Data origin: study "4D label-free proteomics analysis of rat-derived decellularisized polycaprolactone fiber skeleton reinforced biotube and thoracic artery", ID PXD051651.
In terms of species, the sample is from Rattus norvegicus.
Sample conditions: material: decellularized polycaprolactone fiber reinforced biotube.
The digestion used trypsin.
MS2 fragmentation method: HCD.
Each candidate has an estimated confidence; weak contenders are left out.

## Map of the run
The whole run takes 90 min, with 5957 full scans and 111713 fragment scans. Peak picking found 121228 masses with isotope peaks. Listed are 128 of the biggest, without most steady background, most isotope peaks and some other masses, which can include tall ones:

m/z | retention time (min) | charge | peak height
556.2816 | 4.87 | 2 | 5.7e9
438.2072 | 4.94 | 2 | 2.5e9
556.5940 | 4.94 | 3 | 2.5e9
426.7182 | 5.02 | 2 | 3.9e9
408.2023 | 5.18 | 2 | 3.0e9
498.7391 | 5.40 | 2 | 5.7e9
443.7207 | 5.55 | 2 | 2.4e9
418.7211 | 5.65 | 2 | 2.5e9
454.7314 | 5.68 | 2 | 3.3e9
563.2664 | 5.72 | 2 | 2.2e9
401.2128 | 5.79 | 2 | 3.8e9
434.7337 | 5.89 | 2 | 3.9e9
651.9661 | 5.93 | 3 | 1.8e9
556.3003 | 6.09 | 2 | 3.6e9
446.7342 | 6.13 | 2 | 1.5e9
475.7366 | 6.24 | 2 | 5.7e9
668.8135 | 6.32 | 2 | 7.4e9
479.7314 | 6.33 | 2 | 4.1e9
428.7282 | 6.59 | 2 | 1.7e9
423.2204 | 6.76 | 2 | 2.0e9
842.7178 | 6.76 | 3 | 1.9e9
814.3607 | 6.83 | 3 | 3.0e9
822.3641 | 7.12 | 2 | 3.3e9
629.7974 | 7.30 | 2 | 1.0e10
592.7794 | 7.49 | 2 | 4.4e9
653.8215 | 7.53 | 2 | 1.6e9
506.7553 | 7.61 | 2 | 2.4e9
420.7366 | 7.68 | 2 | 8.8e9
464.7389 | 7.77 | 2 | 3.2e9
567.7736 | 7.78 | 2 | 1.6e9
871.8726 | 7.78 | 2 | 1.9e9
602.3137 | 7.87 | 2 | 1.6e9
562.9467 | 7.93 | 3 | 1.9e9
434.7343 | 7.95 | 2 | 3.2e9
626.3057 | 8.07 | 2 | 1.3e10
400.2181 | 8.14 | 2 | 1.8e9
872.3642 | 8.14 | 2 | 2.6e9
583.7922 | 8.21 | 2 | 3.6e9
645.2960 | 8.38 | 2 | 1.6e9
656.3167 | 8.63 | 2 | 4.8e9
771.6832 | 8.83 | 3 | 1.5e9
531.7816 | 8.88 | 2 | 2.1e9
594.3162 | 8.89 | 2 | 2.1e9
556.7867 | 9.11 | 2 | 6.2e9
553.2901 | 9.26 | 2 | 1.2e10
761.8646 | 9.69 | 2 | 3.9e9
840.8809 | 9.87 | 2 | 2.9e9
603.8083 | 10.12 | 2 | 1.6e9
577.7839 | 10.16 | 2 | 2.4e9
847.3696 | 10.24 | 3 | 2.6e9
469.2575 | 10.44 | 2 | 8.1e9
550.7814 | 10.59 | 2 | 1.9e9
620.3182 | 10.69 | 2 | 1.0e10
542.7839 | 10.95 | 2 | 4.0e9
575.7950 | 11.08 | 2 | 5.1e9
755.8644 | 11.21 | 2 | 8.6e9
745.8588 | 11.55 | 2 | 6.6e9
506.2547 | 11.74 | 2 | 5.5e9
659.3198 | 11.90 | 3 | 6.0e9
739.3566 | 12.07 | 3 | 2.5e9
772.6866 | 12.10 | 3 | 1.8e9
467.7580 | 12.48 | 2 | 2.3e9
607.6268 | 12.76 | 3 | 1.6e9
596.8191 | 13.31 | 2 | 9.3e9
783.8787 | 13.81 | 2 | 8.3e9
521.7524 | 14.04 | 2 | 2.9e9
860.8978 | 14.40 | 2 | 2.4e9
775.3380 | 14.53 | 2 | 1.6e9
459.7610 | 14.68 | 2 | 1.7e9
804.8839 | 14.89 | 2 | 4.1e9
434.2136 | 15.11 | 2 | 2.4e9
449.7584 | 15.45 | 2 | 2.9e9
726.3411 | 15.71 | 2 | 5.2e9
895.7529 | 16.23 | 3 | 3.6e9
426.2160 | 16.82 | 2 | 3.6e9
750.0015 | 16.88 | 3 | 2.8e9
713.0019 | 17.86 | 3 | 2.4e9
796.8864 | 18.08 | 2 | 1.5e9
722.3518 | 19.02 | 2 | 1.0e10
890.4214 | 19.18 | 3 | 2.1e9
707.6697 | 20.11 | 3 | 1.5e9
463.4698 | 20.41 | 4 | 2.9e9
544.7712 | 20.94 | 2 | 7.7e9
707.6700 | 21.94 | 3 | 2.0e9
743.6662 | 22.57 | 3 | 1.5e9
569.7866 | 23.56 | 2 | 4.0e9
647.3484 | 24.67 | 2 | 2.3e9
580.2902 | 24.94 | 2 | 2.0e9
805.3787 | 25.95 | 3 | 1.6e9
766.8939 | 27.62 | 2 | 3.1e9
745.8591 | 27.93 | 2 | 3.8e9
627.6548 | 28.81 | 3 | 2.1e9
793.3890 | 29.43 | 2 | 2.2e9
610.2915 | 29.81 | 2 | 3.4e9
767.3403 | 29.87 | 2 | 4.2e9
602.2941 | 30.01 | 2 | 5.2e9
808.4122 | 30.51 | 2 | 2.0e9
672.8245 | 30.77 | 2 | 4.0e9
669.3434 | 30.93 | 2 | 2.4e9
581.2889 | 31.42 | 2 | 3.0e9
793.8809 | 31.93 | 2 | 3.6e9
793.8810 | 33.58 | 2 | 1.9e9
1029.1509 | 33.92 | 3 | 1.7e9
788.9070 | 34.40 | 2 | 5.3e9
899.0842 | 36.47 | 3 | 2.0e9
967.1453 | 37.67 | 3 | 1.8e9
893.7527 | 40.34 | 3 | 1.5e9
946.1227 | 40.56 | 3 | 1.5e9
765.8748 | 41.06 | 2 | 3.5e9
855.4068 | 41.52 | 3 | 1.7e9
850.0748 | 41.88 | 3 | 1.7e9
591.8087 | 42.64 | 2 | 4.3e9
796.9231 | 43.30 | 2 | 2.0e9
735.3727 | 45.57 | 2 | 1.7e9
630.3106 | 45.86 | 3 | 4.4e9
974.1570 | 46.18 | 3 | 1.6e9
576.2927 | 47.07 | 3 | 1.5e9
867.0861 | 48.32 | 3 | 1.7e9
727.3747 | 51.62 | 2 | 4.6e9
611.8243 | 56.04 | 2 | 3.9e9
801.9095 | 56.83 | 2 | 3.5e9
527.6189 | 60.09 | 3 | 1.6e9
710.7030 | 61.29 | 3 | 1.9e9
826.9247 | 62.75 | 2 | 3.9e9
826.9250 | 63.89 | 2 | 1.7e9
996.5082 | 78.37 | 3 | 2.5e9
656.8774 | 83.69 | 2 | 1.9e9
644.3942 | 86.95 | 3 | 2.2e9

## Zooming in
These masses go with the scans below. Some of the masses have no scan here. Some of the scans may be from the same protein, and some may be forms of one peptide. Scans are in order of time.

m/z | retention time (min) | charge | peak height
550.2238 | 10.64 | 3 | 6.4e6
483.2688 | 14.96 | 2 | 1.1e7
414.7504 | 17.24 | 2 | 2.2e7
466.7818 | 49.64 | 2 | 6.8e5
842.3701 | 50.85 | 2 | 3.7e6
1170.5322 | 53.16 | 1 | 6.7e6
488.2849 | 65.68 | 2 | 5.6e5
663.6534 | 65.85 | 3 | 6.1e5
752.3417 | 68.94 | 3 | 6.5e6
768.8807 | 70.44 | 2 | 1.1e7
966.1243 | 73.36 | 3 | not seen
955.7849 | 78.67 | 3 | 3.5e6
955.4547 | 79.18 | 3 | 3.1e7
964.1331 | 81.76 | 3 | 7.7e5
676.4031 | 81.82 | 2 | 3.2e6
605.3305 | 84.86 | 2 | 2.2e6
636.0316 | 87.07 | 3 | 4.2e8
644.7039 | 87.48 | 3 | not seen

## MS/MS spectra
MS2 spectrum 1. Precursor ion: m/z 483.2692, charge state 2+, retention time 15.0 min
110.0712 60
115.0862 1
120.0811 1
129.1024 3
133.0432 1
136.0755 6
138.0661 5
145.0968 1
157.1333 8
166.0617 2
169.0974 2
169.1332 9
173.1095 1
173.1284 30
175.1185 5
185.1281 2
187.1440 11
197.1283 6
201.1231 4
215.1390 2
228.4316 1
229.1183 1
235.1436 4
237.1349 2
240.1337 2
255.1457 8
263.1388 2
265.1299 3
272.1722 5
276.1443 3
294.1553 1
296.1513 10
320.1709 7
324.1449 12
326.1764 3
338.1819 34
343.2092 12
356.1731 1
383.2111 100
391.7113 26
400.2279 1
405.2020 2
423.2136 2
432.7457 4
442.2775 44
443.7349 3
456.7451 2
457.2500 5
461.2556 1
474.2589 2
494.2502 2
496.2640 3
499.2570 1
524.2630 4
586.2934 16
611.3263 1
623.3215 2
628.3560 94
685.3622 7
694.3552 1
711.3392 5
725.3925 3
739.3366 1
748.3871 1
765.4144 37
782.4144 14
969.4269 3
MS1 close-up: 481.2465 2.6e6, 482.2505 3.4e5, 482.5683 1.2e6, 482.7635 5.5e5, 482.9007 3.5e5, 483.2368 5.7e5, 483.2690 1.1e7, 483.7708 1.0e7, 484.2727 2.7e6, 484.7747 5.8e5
Putative peptide: TVHWVAPR (0.99)
Protein: Fibronectin (Fn1, P04937)
Ion assignments: 110.0712 imm H | 169.0974 internal AP | 173.1284 a2 | 175.1185 y1 | 201.1231 b2 | 237.1349 internal VH | 255.1457 y2-NH3 | 272.1722 y2 | 296.1513 internal HW-CO | 320.1709 b3-H2O | 324.1449 internal HW | 338.1819 b3 | 343.2092 y3 | 383.2111 y6++ | 423.2136 internal VHW | 432.7457 y7++ | 442.2775 y4 | 474.2589 p-H2O++ | 494.2502 internal HWVA | 496.2640 a4 | 524.2630 b4 | 611.3263 y5-NH3 | 628.3560 y5 | 748.3871 y6-NH3 | 765.4144 y6

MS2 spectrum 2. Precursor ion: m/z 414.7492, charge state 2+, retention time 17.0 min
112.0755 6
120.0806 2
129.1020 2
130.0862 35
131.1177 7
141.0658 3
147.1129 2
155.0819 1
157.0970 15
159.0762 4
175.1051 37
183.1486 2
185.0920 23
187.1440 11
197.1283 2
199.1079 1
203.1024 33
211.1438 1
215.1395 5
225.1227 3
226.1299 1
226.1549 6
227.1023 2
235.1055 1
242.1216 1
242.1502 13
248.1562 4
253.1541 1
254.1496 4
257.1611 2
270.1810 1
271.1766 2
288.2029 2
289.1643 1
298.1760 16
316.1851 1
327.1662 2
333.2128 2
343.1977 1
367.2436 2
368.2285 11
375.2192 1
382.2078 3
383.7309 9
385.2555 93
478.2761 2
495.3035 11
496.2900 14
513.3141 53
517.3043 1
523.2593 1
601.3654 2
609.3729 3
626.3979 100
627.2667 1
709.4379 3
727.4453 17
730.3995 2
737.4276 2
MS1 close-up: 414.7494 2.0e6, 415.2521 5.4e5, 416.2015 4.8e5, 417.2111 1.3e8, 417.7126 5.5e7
Putative peptide: TTLQPLR (0.99)
Protein: Fibronectin (Fn1, P04937)
Ion assignments: 175.1051 a2 | 183.1486 internal PL-CO | 185.0920 b2-H2O | 187.1440 internal TL-CO | 197.1283 internal TL-H2O | 203.1024 b2 | 211.1438 internal PL | 215.1395 internal TL | 242.1502 internal LQ | 257.1611 y4++ | 271.1766 y2-NH3 | 288.2029 y2 | 298.1760 b3-H2O | 316.1851 b3 | 343.1977 internal TLQ | 367.2436 y3-H2O | 368.2285 y3-NH3 | 385.2555 y3 | 495.3035 y4-H2O | 496.2900 y4-NH3 | 513.3141 y4 | 609.3729 y5-NH3 | 626.3979 y5 | 709.4379 y6-H2O | 727.4453 y6

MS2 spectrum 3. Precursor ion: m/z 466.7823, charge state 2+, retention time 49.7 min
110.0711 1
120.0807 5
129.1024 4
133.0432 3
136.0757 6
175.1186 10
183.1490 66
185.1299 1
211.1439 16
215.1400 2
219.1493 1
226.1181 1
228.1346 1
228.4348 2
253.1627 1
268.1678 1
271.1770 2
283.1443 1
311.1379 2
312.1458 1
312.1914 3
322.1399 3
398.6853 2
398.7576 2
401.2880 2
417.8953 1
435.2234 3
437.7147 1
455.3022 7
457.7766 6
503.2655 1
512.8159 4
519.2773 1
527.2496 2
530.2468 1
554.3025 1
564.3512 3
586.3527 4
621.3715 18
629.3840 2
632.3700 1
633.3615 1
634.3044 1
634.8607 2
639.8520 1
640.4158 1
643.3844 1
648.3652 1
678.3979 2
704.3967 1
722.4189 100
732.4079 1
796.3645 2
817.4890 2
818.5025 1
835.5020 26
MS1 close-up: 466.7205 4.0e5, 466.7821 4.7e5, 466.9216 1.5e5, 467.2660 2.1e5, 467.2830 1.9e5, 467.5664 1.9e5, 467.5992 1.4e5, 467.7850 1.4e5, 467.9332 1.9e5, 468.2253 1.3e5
Putative peptide: PITGYIIR (0.99)
Protein: Fibronectin (Fn1, P04937)
Ion assignments: 136.0757 imm Y | 175.1186 y1 | 183.1490 a2 | 211.1439 b2 | 215.1400 internal IT | 271.1770 y2-NH3 | 312.1914 b3 | 322.1399 internal TGY | 401.2880 y3 | 435.2234 internal ITGY | 457.7766 p-H2O++ | 564.3512 y4 | 621.3715 y5 | 722.4189 y6 | 817.4890 y7-H2O | 835.5020 y7

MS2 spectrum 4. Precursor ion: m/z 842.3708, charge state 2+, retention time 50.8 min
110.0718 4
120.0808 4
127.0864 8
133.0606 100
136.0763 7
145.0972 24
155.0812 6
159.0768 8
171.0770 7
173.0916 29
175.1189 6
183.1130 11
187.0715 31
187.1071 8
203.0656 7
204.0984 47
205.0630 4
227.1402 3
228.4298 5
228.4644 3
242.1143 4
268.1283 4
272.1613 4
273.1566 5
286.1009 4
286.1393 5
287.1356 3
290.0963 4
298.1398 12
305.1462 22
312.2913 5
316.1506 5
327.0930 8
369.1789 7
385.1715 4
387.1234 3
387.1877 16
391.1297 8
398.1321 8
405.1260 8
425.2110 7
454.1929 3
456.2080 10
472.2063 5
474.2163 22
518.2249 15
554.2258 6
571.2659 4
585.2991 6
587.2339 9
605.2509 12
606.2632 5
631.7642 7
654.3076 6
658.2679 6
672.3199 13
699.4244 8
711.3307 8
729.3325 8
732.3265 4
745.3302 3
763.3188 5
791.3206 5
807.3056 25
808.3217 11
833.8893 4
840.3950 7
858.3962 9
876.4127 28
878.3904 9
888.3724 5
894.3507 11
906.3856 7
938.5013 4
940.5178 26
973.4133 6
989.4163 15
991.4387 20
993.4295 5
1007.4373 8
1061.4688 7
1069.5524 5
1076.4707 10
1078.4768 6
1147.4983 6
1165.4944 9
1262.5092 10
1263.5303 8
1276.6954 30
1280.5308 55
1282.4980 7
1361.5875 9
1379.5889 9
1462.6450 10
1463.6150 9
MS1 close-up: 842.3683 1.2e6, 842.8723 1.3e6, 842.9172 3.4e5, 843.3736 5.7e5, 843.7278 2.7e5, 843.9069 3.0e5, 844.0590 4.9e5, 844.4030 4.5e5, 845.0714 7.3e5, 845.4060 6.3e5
Putative peptide: TGLDSPTGFDSSDVTAN (0.99)
Protein: Fibronectin (Fn1, P04937)
Ion assignments: 120.0808 imm F | 133.0606 y1 | 145.0972 internal TA-CO | 155.0812 internal TA-H2O | 159.0768 b2 | 173.0916 internal TA | 187.0715 y2-NH3 | 203.0656 internal DS | 204.0984 y2 | 272.1613 b3 | 286.1393 internal GLD | 287.1356 y3-H2O | 290.0963 internal DSS | 298.1398 internal LDS-H2O | 305.1462 y3 | 316.1506 internal LDS | 369.1789 b4-H2O | 387.1877 b4 | 405.1260 internal DSSD | 456.2080 b5-H2O | 474.2163 b5 | 518.2249 internal PTGFD | 571.2659 b6 | 606.2632 y6 | 654.3076 b7-H2O | 672.3199 b7 | 711.3307 b8-H2O | 729.3325 b8 | 808.3217 y8 | 858.3962 b9-H2O | 876.4127 b9 | 973.4133 b10-H2O | 991.4387 b10 | 1078.4768 b11 | 1147.4983 b12-H2O | 1165.4944 b12 | 1262.5092 b13-H2O | 1280.5308 b13 | 1361.5875 b14-H2O | 1379.5889 b14 | 1462.6450 b15-H2O

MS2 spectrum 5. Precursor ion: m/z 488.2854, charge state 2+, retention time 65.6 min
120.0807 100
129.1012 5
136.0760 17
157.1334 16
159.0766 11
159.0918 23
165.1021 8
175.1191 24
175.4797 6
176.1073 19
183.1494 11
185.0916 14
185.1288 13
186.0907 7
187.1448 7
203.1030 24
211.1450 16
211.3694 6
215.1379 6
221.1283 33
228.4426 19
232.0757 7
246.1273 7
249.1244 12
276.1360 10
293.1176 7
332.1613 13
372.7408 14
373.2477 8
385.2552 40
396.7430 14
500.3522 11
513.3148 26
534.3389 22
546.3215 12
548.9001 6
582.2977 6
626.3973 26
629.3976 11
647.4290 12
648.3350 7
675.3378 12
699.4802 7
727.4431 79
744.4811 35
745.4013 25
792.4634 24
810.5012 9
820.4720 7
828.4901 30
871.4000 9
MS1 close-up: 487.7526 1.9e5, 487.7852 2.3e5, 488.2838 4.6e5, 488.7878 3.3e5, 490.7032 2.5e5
Relative to scan 2, the neutral mass is about 147.07 Da heavier. Shared peaks include that scan's y3, y4, y5 and y6.
Putative peptide: FTTLQPLR (0.99)
Protein: Fibronectin (Fn1, P04937)
Ion assignments: 120.0807 imm F | 175.1191 y1 | 183.1494 internal PL-CO | 185.0916 internal TT-H2O | 187.1448 internal TL-CO | 203.1030 internal TT | 211.1450 internal PL | 215.1379 internal TL | 221.1283 a2 | 249.1244 b2 | 332.1613 b3-H2O | 385.2552 y3 | 513.3148 y4 | 626.3973 y5 | 727.4431 y6 | 828.4901 y7

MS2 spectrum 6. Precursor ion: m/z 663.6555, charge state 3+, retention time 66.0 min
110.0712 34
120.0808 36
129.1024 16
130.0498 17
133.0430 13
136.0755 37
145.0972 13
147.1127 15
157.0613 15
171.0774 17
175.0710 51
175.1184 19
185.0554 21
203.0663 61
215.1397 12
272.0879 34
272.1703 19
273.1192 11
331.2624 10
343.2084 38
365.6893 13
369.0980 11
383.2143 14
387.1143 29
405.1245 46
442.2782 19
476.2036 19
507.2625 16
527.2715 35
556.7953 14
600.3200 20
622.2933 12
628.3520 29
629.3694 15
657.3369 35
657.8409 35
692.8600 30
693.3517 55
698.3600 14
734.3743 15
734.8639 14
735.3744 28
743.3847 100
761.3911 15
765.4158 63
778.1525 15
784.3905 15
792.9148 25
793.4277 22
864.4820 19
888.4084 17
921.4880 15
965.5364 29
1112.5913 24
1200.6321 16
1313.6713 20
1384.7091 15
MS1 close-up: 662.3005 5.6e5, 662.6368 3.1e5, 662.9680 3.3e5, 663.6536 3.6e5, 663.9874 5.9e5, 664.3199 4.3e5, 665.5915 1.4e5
Relative to scan 1, the neutral mass is about 1023.42 Da heavier. Shared peaks include scan 1's y1, y2, y3, y4, y5, y6 and y6++.
Putative peptide: DSSDVTANSFTVHWVAPR (0.99)
Protein: Fibronectin (Fn1, P04937)
Ion assignments: 110.0712 imm H | 120.0808 imm F | 175.0710 a2 | 175.1184 y1 | 185.0554 b2-H2O | 203.0663 b2 | 272.0879 b3-H2O | 272.1703 y2 | 273.1192 internal ANS | 343.2084 y3 | 383.2143 y6++ | 387.1143 b4-H2O | 405.1245 b4 | 442.2782 y4 | 556.7953 y9++ | 600.3200 y10++ | 628.3520 y5 | 657.3369 y11++ | 657.8409 y11++ iso1 | 692.8600 y12++ | 734.3743 y13-H2O++ | 734.8639 y13-NH3++ | 743.3847 y13++ | 765.4158 y6 | 784.3905 y14-NH3++ | 792.9148 y14++ | 864.4820 y7 | 965.5364 y8 | 1112.5913 y9 | 1313.6713 y11 | 1384.7091 y12

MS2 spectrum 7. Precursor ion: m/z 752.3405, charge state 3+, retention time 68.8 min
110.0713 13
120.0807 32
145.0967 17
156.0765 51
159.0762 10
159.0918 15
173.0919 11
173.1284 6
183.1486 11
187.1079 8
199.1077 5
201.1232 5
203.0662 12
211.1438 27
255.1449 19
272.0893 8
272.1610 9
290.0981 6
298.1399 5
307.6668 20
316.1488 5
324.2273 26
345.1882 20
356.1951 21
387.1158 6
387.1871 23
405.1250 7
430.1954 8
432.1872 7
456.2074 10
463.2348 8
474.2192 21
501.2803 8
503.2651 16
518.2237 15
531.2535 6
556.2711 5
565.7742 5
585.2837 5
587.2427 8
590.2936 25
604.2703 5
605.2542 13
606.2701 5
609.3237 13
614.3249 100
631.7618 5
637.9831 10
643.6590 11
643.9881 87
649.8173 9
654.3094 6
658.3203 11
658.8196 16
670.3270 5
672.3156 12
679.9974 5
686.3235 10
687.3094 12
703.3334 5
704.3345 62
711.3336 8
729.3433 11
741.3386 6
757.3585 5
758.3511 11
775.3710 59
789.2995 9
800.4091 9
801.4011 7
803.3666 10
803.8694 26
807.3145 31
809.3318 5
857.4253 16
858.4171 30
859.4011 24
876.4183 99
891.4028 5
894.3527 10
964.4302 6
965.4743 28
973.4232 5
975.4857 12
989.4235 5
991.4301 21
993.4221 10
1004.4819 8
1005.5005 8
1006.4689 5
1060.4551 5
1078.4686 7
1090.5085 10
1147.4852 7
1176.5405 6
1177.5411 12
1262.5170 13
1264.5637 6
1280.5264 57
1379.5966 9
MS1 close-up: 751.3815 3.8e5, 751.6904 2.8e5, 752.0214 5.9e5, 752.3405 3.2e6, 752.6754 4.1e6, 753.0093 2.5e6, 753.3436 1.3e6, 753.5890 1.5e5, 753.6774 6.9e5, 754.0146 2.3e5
Against scan 4, the neutral mass is about 571.27 Da heavier. Recurring here: scan 4's b5, b7, b8, b9, b10, b11, b13 and b14. Shifted by that mass: that scan's y1 to 704.3345 (y6 here), y2 to 775.3710 (y7 here), y6 to 1177.5411 (y11 here).
Putative peptide: TGLDSPTGFDSSDVTANSFTVH (0.99)
Protein: Fibronectin (Fn1, P04937)
Ion assignments: 110.0713 imm H | 120.0807 imm F | 145.0967 internal TA-CO | 156.0765 y1 | 159.0762 b2 | 173.0919 internal TA | 173.1284 internal VT-CO | 199.1077 internal PT | 201.1232 internal VT | 203.0662 internal DS | 255.1449 y2 | 272.0893 internal DSS-H2O | 272.1610 b3 | 290.0981 internal DSS | 298.1399 internal LDS-H2O | 316.1488 internal LDS | 356.1951 y3 | 387.1871 b4 | 405.1250 internal DSSD | 430.1954 y8-NH3++ | 456.2074 b5-H2O | 474.2192 b5 | 503.2651 y4 | 518.2237 internal PTGFD | 590.2936 y5 | 605.2542 internal PTGFDS | 654.3094 b7-H2O | 672.3156 b7 | 686.3235 y6-H2O | 687.3094 y6-NH3 | 704.3345 y6 | 711.3336 b8-H2O | 729.3433 b8 | 757.3585 y7-H2O | 758.3511 y7-NH3 | 775.3710 y7 | 858.4171 y8-H2O | 859.4011 y8-NH3 | 876.4183 b9 | 891.4028 y17++ | 973.4232 b10-H2O | 975.4857 y9 | 991.4301 b10 | 1060.4551 b11-H2O | 1078.4686 b11 | 1090.5085 y10 | 1147.4852 b12-H2O | 1177.5411 y11 | 1262.5170 b13-H2O | 1264.5637 y12 | 1280.5264 b13 | 1379.5966 b14

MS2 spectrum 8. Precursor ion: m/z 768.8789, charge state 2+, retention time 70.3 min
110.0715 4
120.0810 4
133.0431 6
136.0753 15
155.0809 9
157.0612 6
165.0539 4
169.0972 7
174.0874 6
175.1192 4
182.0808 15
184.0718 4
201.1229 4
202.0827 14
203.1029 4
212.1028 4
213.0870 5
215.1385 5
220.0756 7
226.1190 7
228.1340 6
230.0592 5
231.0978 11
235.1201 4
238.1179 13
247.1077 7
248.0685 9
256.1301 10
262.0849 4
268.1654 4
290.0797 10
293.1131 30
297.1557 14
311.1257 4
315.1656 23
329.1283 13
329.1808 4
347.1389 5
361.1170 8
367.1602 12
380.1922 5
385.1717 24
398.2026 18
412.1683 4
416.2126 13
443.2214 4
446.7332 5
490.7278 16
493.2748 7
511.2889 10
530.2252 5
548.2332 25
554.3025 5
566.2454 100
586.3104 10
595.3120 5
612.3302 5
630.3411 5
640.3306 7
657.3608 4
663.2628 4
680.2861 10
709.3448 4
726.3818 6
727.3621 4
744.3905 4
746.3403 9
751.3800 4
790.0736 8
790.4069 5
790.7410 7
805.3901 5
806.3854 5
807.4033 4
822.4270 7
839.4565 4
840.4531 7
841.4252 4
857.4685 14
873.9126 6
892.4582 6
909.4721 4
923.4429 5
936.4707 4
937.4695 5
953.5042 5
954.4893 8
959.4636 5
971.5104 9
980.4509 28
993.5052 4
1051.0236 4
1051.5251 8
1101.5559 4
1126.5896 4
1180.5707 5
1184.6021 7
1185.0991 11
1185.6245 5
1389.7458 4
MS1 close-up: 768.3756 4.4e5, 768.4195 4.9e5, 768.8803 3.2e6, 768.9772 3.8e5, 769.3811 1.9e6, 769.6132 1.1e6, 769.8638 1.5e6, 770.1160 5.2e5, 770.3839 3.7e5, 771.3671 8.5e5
Putative peptide: NSITLTNLNPGTEY (0.99)
Protein: Fibronectin (Fn1, P04937)
Ion assignments: 136.0753 imm Y | 155.0809 internal PG | 174.0874 a2 | 182.0808 y1 | 184.0718 b2-H2O | 201.1229 internal SI | 202.0827 b2 | 203.1029 internal TE-CO | 212.1028 internal NP | 213.0870 internal TE-H2O | 215.1385 internal IT | 228.1340 internal NL | 231.0978 internal TE | 238.1179 internal PGT-H2O | 256.1301 internal PGT | 293.1131 y2-H2O | 297.1557 b3-H2O | 311.1257 y2 | 315.1656 b3 | 329.1808 internal LTN | 385.1717 internal PGTE | 398.2026 b4-H2O | 412.1683 y3 | 416.2126 b4 | 443.2214 internal TNLN | 511.2889 b5-H2O | 548.2332 y5-H2O | 566.2454 y5 | 612.3302 b6-H2O | 630.3411 b6 | 663.2628 y6-NH3 | 680.2861 y6 | 726.3818 b7-H2O | 727.3621 b7-NH3 | 744.3905 b7 | 839.4565 b8-H2O | 840.4531 b8-NH3 | 857.4685 b8 | 953.5042 b9-H2O | 954.4893 b9-NH3 | 971.5104 b9 | 1051.5251 b10-NH3

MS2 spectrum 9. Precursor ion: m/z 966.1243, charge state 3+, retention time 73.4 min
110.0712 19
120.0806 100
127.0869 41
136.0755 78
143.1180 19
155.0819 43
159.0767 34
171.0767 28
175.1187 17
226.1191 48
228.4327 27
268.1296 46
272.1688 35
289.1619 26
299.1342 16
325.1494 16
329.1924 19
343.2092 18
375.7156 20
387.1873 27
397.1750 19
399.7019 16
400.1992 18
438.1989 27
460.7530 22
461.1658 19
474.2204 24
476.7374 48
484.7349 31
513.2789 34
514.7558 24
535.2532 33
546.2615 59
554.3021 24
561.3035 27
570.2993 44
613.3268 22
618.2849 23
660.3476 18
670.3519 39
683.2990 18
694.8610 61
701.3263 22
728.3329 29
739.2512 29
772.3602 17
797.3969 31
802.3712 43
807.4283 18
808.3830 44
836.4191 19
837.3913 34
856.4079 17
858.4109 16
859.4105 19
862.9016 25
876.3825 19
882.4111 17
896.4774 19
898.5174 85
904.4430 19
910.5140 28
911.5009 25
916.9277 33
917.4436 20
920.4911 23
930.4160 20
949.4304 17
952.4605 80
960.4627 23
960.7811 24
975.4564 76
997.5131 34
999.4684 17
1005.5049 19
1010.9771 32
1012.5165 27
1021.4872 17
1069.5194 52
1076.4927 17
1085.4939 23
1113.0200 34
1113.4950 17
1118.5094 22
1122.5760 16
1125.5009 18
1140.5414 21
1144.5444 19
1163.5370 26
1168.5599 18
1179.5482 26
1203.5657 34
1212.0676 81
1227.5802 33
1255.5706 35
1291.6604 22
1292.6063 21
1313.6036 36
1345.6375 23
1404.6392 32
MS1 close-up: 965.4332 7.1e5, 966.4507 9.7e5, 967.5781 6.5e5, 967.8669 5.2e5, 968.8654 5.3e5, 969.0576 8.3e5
Relative to scan 7, the neutral mass is about 641.35 Da heavier. Shared peaks include scan 7's b2, b4 and b5. Shifted by that mass, divided by the ion's charge: that scan's y2 to 896.4774 (y7 here), y17++ to 1212.0676 (y22++ here).
Putative peptide: TGLDSPTGFDSSDVTANSFTVHW(diox)VAPR (0.90)
Protein: Fibronectin (Fn1, P04937)
Ion assignments: 110.0712 imm H | 120.0806 imm F | 159.0767 b2 | 175.1187 y1 | 272.1688 y2 | 343.2092 y3 | 387.1873 b4 | 474.2204 b5 | 660.3476 y5 | 797.3969 y6 | 858.4109 b9-H2O | 896.4774 y7 | 997.5131 y8 | 1010.9771 y18++ | 1113.0200 y20++ | 1163.5370 y21++ | 1203.5657 y22-NH3++ | 1212.0676 y22++ | 1255.5706 y23++

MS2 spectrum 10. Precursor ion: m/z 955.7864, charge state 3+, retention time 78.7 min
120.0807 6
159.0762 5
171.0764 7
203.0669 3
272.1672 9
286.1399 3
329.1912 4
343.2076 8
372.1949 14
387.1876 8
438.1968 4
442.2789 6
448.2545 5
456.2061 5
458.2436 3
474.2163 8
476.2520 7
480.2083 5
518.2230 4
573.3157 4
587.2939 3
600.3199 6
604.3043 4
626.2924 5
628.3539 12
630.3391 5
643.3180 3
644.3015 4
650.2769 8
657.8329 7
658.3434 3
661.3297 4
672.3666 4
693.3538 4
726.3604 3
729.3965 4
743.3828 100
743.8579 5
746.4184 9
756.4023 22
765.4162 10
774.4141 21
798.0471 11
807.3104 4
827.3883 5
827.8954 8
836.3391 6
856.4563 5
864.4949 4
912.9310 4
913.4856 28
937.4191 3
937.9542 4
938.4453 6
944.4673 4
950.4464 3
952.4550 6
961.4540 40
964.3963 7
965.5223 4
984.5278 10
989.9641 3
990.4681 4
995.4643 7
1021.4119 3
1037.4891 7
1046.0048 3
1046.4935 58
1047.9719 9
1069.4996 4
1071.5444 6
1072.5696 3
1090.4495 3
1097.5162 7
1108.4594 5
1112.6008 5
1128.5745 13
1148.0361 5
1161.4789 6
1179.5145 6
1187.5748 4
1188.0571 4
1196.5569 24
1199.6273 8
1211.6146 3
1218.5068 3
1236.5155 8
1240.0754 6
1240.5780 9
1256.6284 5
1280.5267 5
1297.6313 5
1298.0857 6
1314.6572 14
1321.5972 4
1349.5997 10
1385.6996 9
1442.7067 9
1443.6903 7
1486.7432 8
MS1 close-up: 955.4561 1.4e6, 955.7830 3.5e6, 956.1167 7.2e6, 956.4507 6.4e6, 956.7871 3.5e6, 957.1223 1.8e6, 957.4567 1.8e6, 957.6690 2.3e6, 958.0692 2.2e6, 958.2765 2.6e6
Against scan 9, this peptide measures about 31.01 Da lighter. The peaks in common include scan 9's b2, b4, b5, y2 and y3. Shifted by that mass, divided by the ion's charge: that scan's y18++ to 995.4643, y20++ to 1097.5162, y21++ to 1148.0361, y22++ to 1196.5569, y23++ to 1240.0754.
Putative peptide: TGLDSPTGFDSSDVTAN(deam)SFTVHWVAPR (0.99)
Protein: Fibronectin (Fn1, P04937)
Ion assignments: 120.0807 imm F | 159.0762 b2 | 272.1672 y2 | 286.1399 internal GLD | 343.2076 y3 | 387.1876 b4 | 442.2789 y4 | 456.2061 b5-H2O | 474.2163 b5 | 518.2230 internal PTGFD | 600.3199 y10++ | 628.3539 y5 | 657.8329 y11++ | 693.3538 y12++ | 765.4162 y6 | 864.4949 y7 | 937.9542 y17++ | 965.5223 y8 | 995.4643 y18++ | 1097.5162 y20++ | 1112.6008 y9 | 1148.0361 y21++ | 1187.5748 y22-H2O++ | 1188.0571 y22-NH3++ | 1196.5569 y22++ | 1199.6273 y10 | 1240.0754 y23++ | 1240.5780 y23++ iso1 | 1280.5267 b13 | 1297.6313 y11-NH3 | 1314.6572 y11 | 1385.6996 y12 | 1486.7432 y13

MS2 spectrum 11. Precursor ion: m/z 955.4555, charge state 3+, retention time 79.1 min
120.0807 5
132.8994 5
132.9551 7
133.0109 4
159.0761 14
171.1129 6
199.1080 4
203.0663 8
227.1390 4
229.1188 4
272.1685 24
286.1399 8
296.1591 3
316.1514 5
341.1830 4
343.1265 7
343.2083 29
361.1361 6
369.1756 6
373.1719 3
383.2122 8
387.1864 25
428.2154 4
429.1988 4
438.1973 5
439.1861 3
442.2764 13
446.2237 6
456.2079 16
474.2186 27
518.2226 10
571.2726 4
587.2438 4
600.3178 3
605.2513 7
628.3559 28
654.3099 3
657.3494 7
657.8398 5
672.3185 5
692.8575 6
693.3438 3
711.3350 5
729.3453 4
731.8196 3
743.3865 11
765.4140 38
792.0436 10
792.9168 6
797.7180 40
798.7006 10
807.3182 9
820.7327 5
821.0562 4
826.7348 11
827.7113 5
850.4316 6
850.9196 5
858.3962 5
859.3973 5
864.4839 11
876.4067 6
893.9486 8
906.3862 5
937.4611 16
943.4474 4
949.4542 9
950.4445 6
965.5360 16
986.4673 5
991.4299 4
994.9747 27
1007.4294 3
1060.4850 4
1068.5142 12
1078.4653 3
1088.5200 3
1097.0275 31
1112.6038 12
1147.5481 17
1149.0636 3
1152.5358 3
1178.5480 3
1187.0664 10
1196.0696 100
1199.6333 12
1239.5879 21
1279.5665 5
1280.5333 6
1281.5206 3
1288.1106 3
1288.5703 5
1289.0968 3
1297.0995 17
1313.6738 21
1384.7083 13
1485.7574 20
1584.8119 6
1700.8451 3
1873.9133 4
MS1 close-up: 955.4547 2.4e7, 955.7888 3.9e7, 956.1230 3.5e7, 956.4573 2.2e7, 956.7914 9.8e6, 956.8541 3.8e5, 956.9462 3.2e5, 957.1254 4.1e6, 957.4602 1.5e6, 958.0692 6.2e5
Against scan 10, this peptide measures about 0.99 Da lighter. Recurring here: that scan's y4, y5, y6, y7, y8, y9, y10 and y10++. Shifted by that mass, divided by the ion's charge: scan 10's y11 to 1313.6738, y12 to 1384.7083, y12++ to 692.8575, y13 to 1485.7574, y17++ to 937.4611.
Putative peptide: TGLDSPTGFDSSDVTANSFTVHWVAPR (0.99)
Protein: Fibronectin (Fn1, P04937)
Ion assignments: 120.0807 imm F | 159.0761 b2 | 171.1129 internal GL | 199.1080 internal PT | 203.0663 internal DS | 229.1188 internal LD | 272.1685 y2 | 286.1399 internal GLD | 316.1514 internal LDS | 343.2083 y3 | 369.1756 b4-H2O | 373.1719 internal GLDS | 383.2122 y6++ | 387.1864 b4 | 442.2764 y4 | 446.2237 a5 | 456.2079 b5-H2O | 474.2186 b5 | 518.2226 internal PTGFD | 571.2726 b6 | 600.3178 y10++ | 605.2513 internal PTGFDS | 628.3559 y5 | 654.3099 b7-H2O | 672.3185 b7 | 692.8575 y12++ | 711.3350 b8-H2O | 729.3453 b8 | 743.3865 y13++ | 765.4140 y6 | 792.9168 y14++ | 850.4316 y15++ | 858.3962 b9-H2O | 859.3973 b9-H2O iso1 | 864.4839 y7 | 876.4067 b9 | 893.9486 y16++ | 937.4611 y17++ | 949.4542 p-H2O+++ | 965.5360 y8 | 986.4673 y18-NH3++ | 991.4299 b10 | 994.9747 y18++ | 1068.5142 y19++ | 1078.4653 b11 | 1088.5200 y20-NH3++ | 1097.0275 y20++ | 1112.6038 y9 | 1147.5481 y21++ | 1187.0664 y22-H2O++ | 1196.0696 y22++ | 1199.6333 y10 | 1239.5879 y23++ | 1280.5333 b13 | 1288.5703 b25-NH3++ | 1297.0995 b25++ | 1313.6738 y11 | 1384.7083 y12 | 1485.7574 y13 | 1584.8119 y14 | 1873.9133 y17

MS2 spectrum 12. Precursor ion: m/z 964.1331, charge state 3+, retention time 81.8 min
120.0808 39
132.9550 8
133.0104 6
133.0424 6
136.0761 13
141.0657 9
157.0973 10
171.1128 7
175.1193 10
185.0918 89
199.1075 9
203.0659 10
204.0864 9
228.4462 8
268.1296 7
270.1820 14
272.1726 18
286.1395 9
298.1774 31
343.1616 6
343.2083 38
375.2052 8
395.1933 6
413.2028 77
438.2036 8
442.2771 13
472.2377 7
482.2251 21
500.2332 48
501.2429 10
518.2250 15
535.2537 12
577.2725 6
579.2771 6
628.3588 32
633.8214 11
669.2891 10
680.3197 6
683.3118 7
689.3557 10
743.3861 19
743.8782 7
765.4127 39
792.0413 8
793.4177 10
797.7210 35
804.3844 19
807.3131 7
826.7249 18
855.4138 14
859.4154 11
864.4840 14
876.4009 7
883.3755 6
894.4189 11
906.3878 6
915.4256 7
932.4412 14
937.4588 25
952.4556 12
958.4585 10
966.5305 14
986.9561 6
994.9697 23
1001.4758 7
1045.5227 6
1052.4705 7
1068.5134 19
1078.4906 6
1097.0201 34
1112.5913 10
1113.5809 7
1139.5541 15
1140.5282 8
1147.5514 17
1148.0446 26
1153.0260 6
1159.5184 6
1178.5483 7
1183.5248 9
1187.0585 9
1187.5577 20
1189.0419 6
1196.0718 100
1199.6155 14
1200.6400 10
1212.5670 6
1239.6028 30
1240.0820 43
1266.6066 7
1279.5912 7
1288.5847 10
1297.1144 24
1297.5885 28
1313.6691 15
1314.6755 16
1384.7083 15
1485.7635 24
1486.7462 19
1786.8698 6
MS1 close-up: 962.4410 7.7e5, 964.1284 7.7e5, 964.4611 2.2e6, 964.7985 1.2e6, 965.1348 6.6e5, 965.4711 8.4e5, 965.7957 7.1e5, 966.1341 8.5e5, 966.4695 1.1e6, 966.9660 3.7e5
Against scan 11, the neutral mass is about 26.03 Da heavier. Recurring here: that scan's y13++, y17++, y18++, y19++, y20++, y21++, y22++ and y23++.
Putative peptide: (+26)-TGLDSPTGFDSSDVTANSFTVHWVAPR (0.85) / something else (0.15)
Protein: Fibronectin (Fn1, P04937)
Ion assignments: 120.0808 imm F | 157.0973 a2 | 171.1128 internal GL | 175.1193 y1 | 185.0918 b2 | 199.1075 internal PT | 203.0659 internal DS | 270.1820 a3 | 272.1726 y2 | 286.1395 internal GLD | 298.1774 b3 | 343.1616 internal SPTG | 343.2083 y3 | 395.1933 b4-H2O | 413.2028 b4 | 442.2771 y4 | 472.2377 a5 | 482.2251 b5-H2O | 500.2332 b5 | 518.2250 internal PTGFD | 579.2771 b6-H2O | 628.3588 y5 | 680.3197 b7-H2O | 743.3861 y13++ | 765.4127 y6 | 864.4840 y7 | 937.4588 y17++ | 958.4585 p-NH3+++ | 994.9697 y18++ | 1068.5134 y19++ | 1097.0201 y20++ | 1112.5913 y9 | 1147.5514 y21++ | 1148.0446 y21++ iso1 | 1187.0585 y22-H2O++ | 1187.5577 y22-NH3++ | 1196.0718 y22++ | 1199.6155 y10 | 1239.6028 y23++ | 1288.5847 y24-NH3++ | 1297.1144 y24++ | 1313.6691 y11 | 1314.6755 y11 iso1 | 1384.7083 y12 | 1485.7635 y13 | 1786.8698 y16

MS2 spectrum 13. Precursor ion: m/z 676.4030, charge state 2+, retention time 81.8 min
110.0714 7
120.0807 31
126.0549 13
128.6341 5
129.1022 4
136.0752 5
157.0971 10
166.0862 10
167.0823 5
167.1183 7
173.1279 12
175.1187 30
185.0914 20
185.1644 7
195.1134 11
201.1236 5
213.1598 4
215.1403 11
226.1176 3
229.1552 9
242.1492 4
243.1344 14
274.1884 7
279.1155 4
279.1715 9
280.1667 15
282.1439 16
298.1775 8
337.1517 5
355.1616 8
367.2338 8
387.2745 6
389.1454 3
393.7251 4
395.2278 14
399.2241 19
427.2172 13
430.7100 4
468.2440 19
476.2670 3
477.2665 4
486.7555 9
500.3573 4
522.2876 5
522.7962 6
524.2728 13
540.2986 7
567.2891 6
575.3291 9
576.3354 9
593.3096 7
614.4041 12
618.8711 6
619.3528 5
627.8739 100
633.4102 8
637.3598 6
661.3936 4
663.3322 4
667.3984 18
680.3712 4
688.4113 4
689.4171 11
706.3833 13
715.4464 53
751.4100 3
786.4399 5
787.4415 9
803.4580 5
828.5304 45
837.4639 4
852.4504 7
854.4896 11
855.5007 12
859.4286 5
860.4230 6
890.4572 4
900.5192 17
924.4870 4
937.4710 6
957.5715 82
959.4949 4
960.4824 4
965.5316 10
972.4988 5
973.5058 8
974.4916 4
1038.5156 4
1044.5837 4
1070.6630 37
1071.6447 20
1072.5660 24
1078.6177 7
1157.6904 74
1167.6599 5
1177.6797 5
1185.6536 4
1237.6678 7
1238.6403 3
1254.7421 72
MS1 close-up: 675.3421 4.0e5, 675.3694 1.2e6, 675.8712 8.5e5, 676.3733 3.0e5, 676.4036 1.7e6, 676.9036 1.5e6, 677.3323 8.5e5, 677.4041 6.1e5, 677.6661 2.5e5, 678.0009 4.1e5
Putative peptide: PPSIELTNLLVR (0.99)
Protein: Fibronectin (Fn1, P04937)
Ion assignments: 157.0971 internal PS-CO | 167.0823 internal PS-H2O | 167.1183 a2 | 173.1279 internal SI-CO | 175.1187 y1 | 185.0914 internal PS | 185.1644 internal LV-CO | 195.1134 b2 | 201.1236 internal SI | 213.1598 internal LV | 215.1403 internal LT | 243.1344 internal IE | 274.1884 y2 | 280.1667 internal PSI-H2O | 282.1439 b3 | 298.1775 internal PSI | 367.2338 a4 | 387.2745 y3 | 395.2278 b4 | 427.2172 internal PSIE | 500.3573 y4 | 524.2728 b5 | 614.4041 y5 | 618.8711 y11-H2O++ | 619.3528 b6-H2O | 627.8739 y11++ | 637.3598 b6 | 667.3984 p-H2O++ | 715.4464 y6 | 828.5304 y7 | 852.4504 b8 | 957.5715 y8 | 965.5316 b9 | 1070.6630 y9 | 1078.6177 b10 | 1157.6904 y10 | 1177.6797 b11 | 1254.7421 y11

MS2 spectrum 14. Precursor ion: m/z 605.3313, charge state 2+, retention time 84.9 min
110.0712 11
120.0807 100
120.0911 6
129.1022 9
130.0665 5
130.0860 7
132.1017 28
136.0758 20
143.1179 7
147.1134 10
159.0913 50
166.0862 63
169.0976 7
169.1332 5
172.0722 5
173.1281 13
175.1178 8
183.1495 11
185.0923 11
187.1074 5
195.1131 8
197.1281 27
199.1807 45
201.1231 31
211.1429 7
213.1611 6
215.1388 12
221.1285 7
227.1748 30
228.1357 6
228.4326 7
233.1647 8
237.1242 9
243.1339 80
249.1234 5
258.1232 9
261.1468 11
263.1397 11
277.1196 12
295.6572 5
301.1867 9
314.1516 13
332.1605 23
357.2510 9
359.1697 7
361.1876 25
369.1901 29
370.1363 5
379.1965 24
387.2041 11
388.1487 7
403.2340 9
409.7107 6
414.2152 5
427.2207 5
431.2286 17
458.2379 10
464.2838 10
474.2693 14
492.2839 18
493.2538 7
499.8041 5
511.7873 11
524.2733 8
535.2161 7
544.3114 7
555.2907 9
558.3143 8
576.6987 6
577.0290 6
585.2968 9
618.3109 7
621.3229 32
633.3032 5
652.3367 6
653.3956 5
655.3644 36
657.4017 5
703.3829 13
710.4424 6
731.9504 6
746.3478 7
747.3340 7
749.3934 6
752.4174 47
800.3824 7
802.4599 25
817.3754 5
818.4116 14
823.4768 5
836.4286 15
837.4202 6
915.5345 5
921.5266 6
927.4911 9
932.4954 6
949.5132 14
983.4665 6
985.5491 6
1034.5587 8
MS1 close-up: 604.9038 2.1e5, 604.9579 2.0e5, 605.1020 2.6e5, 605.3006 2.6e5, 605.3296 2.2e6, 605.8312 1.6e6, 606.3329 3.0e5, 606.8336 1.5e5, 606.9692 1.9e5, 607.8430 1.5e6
Putative peptide: VTWAPPPSIEL (0.99)
Protein: Fibronectin (Fn1, P04937)
Ion assignments: 132.1017 y1 | 159.0913 imm W | 173.1281 a2 | 201.1231 b2 | 243.1339 y2-H2O | 261.1468 y2 | 359.1697 internal TWA | 369.1901 b3-H2O | 379.1965 internal PPPS | 387.2041 b3 | 427.2207 internal PSIE | 458.2379 b4 | 492.2839 internal PPPSI | 524.2733 internal PPSIE | 555.2907 b5 | 558.3143 y5 | 621.3229 internal PPPSIE | 652.3367 b6 | 655.3644 y6 | 749.3934 b7 | 752.4174 y7 | 818.4116 b8-H2O | 836.4286 b8 | 949.5132 b9

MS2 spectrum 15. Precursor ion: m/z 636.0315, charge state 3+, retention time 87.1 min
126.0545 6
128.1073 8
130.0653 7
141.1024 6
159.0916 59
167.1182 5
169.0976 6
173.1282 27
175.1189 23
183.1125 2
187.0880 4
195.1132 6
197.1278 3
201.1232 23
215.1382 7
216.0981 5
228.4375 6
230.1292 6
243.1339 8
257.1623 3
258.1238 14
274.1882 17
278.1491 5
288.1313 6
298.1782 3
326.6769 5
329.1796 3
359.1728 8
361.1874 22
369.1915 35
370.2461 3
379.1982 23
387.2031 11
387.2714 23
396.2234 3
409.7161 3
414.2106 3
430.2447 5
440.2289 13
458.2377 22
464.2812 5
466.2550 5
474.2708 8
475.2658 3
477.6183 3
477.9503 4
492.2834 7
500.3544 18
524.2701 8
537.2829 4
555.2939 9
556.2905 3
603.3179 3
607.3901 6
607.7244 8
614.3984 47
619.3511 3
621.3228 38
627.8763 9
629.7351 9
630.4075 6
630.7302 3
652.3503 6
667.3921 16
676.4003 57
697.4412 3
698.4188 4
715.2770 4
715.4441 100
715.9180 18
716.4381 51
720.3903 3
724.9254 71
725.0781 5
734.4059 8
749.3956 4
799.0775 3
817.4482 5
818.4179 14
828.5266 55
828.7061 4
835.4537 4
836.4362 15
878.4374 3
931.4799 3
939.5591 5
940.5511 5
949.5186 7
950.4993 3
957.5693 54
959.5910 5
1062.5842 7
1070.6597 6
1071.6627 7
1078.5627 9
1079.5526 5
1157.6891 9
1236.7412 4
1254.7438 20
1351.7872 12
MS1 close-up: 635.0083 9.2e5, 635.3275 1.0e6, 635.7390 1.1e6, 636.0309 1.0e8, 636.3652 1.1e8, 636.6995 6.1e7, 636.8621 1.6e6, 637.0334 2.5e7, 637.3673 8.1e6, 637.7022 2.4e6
Against scan 13, the neutral mass is about 554.28 Da heavier. The peaks in common include scan 13's y5, y6, y7, y8, y9, y10, y11 and y11++. Shifted by that mass: that scan's b2 to 749.3956 (b7 here), b3 to 836.4362 (b8 here), b4 to 949.5186 (b9 here), b5 to 1078.5627 (b10 here).
Putative peptide: VTWAPPPSIELTNLLVR (0.99)
Protein: Fibronectin (Fn1, P04937)
Ion assignments: 141.1024 internal AP-CO | 159.0916 imm W | 167.1182 internal PP-CO | 169.0976 internal AP | 173.1282 a2 | 175.1189 y1 | 183.1125 b2-H2O | 195.1132 internal PP | 197.1278 internal LT-H2O | 201.1232 b2 | 215.1382 internal LT | 216.0981 internal TN | 230.1292 internal WA-CO | 243.1339 internal IE | 257.1623 y2-NH3 | 258.1238 internal WA | 274.1882 y2 | 298.1782 internal PSI | 329.1796 internal LTN | 359.1728 internal TWA | 369.1915 b3-H2O | 370.2461 y3-NH3 | 379.1982 internal PPPS | 387.2031 b3 | 387.2714 y3 | 430.2447 a4 | 440.2289 b4-H2O | 458.2377 b4 | 492.2834 internal PPPSI | 500.3544 y4 | 524.2701 internal PPSIE | 537.2829 b5-H2O | 555.2939 b5 | 614.3984 y5 | 619.3511 y11-NH3++ | 621.3228 internal PPPSIE | 627.8763 y11++ | 652.3503 b6 | 667.3921 y12-H2O++ | 676.4003 y12++ | 697.4412 y6-H2O | 698.4188 y6-NH3 | 715.4441 y6 | 715.9180 y13-H2O++ | 724.9254 y13++ | 749.3956 b7 | 818.4179 b8-H2O | 828.5266 y7 | 836.4362 b8 | 939.5591 y8-H2O | 940.5511 y8-NH3 | 949.5186 b9 | 957.5693 y8 | 1070.6597 y9 | 1071.6627 y9 iso1 | 1078.5627 b10 | 1157.6891 y10 | 1236.7412 y11-H2O | 1254.7438 y11 | 1351.7872 y12

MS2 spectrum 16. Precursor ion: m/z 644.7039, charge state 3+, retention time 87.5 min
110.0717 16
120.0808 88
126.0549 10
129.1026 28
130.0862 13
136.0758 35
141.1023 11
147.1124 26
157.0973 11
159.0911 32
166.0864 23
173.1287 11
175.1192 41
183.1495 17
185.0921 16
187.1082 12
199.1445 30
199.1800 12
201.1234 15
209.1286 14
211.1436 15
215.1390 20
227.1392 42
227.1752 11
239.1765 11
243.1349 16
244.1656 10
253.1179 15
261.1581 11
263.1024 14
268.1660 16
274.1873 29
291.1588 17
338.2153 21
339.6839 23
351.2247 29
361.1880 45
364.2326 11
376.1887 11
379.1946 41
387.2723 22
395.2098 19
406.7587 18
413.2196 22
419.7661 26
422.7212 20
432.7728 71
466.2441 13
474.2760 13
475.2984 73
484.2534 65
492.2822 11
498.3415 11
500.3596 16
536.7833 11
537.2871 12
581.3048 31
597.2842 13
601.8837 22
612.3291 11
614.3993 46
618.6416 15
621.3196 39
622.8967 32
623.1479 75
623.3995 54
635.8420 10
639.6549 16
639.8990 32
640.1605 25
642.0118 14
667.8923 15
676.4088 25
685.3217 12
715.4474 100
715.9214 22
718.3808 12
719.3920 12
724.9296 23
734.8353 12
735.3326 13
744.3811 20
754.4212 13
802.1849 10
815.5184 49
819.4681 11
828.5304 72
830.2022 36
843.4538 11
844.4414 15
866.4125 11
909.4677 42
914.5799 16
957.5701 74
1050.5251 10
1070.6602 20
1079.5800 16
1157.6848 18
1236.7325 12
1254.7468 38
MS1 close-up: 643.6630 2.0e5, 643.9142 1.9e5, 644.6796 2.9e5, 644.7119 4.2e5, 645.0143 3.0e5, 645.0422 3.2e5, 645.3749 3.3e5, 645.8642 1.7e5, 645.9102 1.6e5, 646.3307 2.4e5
Compared with scan 15, this peptide measures about 26.02 Da heavier. The peaks in common include scan 15's y6, y7, y8, y9, y10, y11, y12++ and y13++. Shifted by that mass: that scan's b2 to 227.1392, b3 to 413.2196, b4 to 484.2534, b5 to 581.3048.
Putative peptide: (+26)-VTWAPPPSIELTNLLVR (0.70) / something else (0.30)
Protein: Fibronectin (Fn1, P04937), if the peptide is right
Ion assignments: 159.0911 imm W | 175.1192 y1 | 199.1445 a2 | 209.1286 b2-H2O | 227.1392 b2 | 274.1873 y2 | 387.2723 y3 | 395.2098 b3-H2O | 413.2196 b3 | 466.2441 b4-H2O | 484.2534 b4 | 492.2822 internal PPPSI | 500.3596 y4 | 581.3048 b5 | 614.3993 y5 | 667.8923 y12-NH3++ | 676.4088 y12++ | 715.4474 y6 | 715.9214 y13-H2O++ | 724.9296 y13++ | 828.5304 y7 | 844.4414 b8-H2O | 957.5701 y8 | 1070.6602 y9 | 1157.6848 y10 | 1236.7325 y11-H2O | 1254.7468 y11

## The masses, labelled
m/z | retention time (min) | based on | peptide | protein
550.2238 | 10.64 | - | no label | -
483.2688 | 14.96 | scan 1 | TVHWVAPR | Fn1
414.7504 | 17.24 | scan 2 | TTLQPLR | Fn1
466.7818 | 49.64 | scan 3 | PITGYIIR | Fn1
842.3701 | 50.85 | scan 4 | TGLDSPTGFDSSDVTAN | Fn1
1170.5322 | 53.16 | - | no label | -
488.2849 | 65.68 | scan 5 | FTTLQPLR | Fn1
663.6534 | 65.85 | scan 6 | DSSDVTANSFTVHWVAPR | Fn1
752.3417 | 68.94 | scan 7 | TGLDSPTGFDSSDVTANSFTVH | Fn1
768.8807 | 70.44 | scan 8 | NSITLTNLNPGTEY | Fn1
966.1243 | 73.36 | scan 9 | TGLDSPTGFDSSDVTANSFTVHW(diox)VAPR | Fn1
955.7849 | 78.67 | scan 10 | TGLDSPTGFDSSDVTAN(deam)SFTVHWVAPR | Fn1
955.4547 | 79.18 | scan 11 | TGLDSPTGFDSSDVTANSFTVHWVAPR | Fn1
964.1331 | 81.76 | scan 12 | (+26)-TGLDSPTGFDSSDVTANSFTVHWVAPR | Fn1
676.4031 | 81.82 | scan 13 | PPSIELTNLLVR | Fn1
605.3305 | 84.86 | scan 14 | VTWAPPPSIEL | Fn1
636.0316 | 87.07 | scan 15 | VTWAPPPSIELTNLLVR | Fn1
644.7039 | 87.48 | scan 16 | (+26)-VTWAPPPSIELTNLLVR (uncertain) | Fn1, if the peptide is right

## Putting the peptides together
- Scans 1, 2, 3, 4, 5, 6, 7, 8, 9, 10, 11, 12, 13, 14 and 15: 12 peptides of Fibronectin (Fn1, P04937). These scans cover residues 1081-1088, 1375-1391, 1446-1472, 1474-1481 and 1501-1514 of its 2477 residues. Scan 16 may belong here too.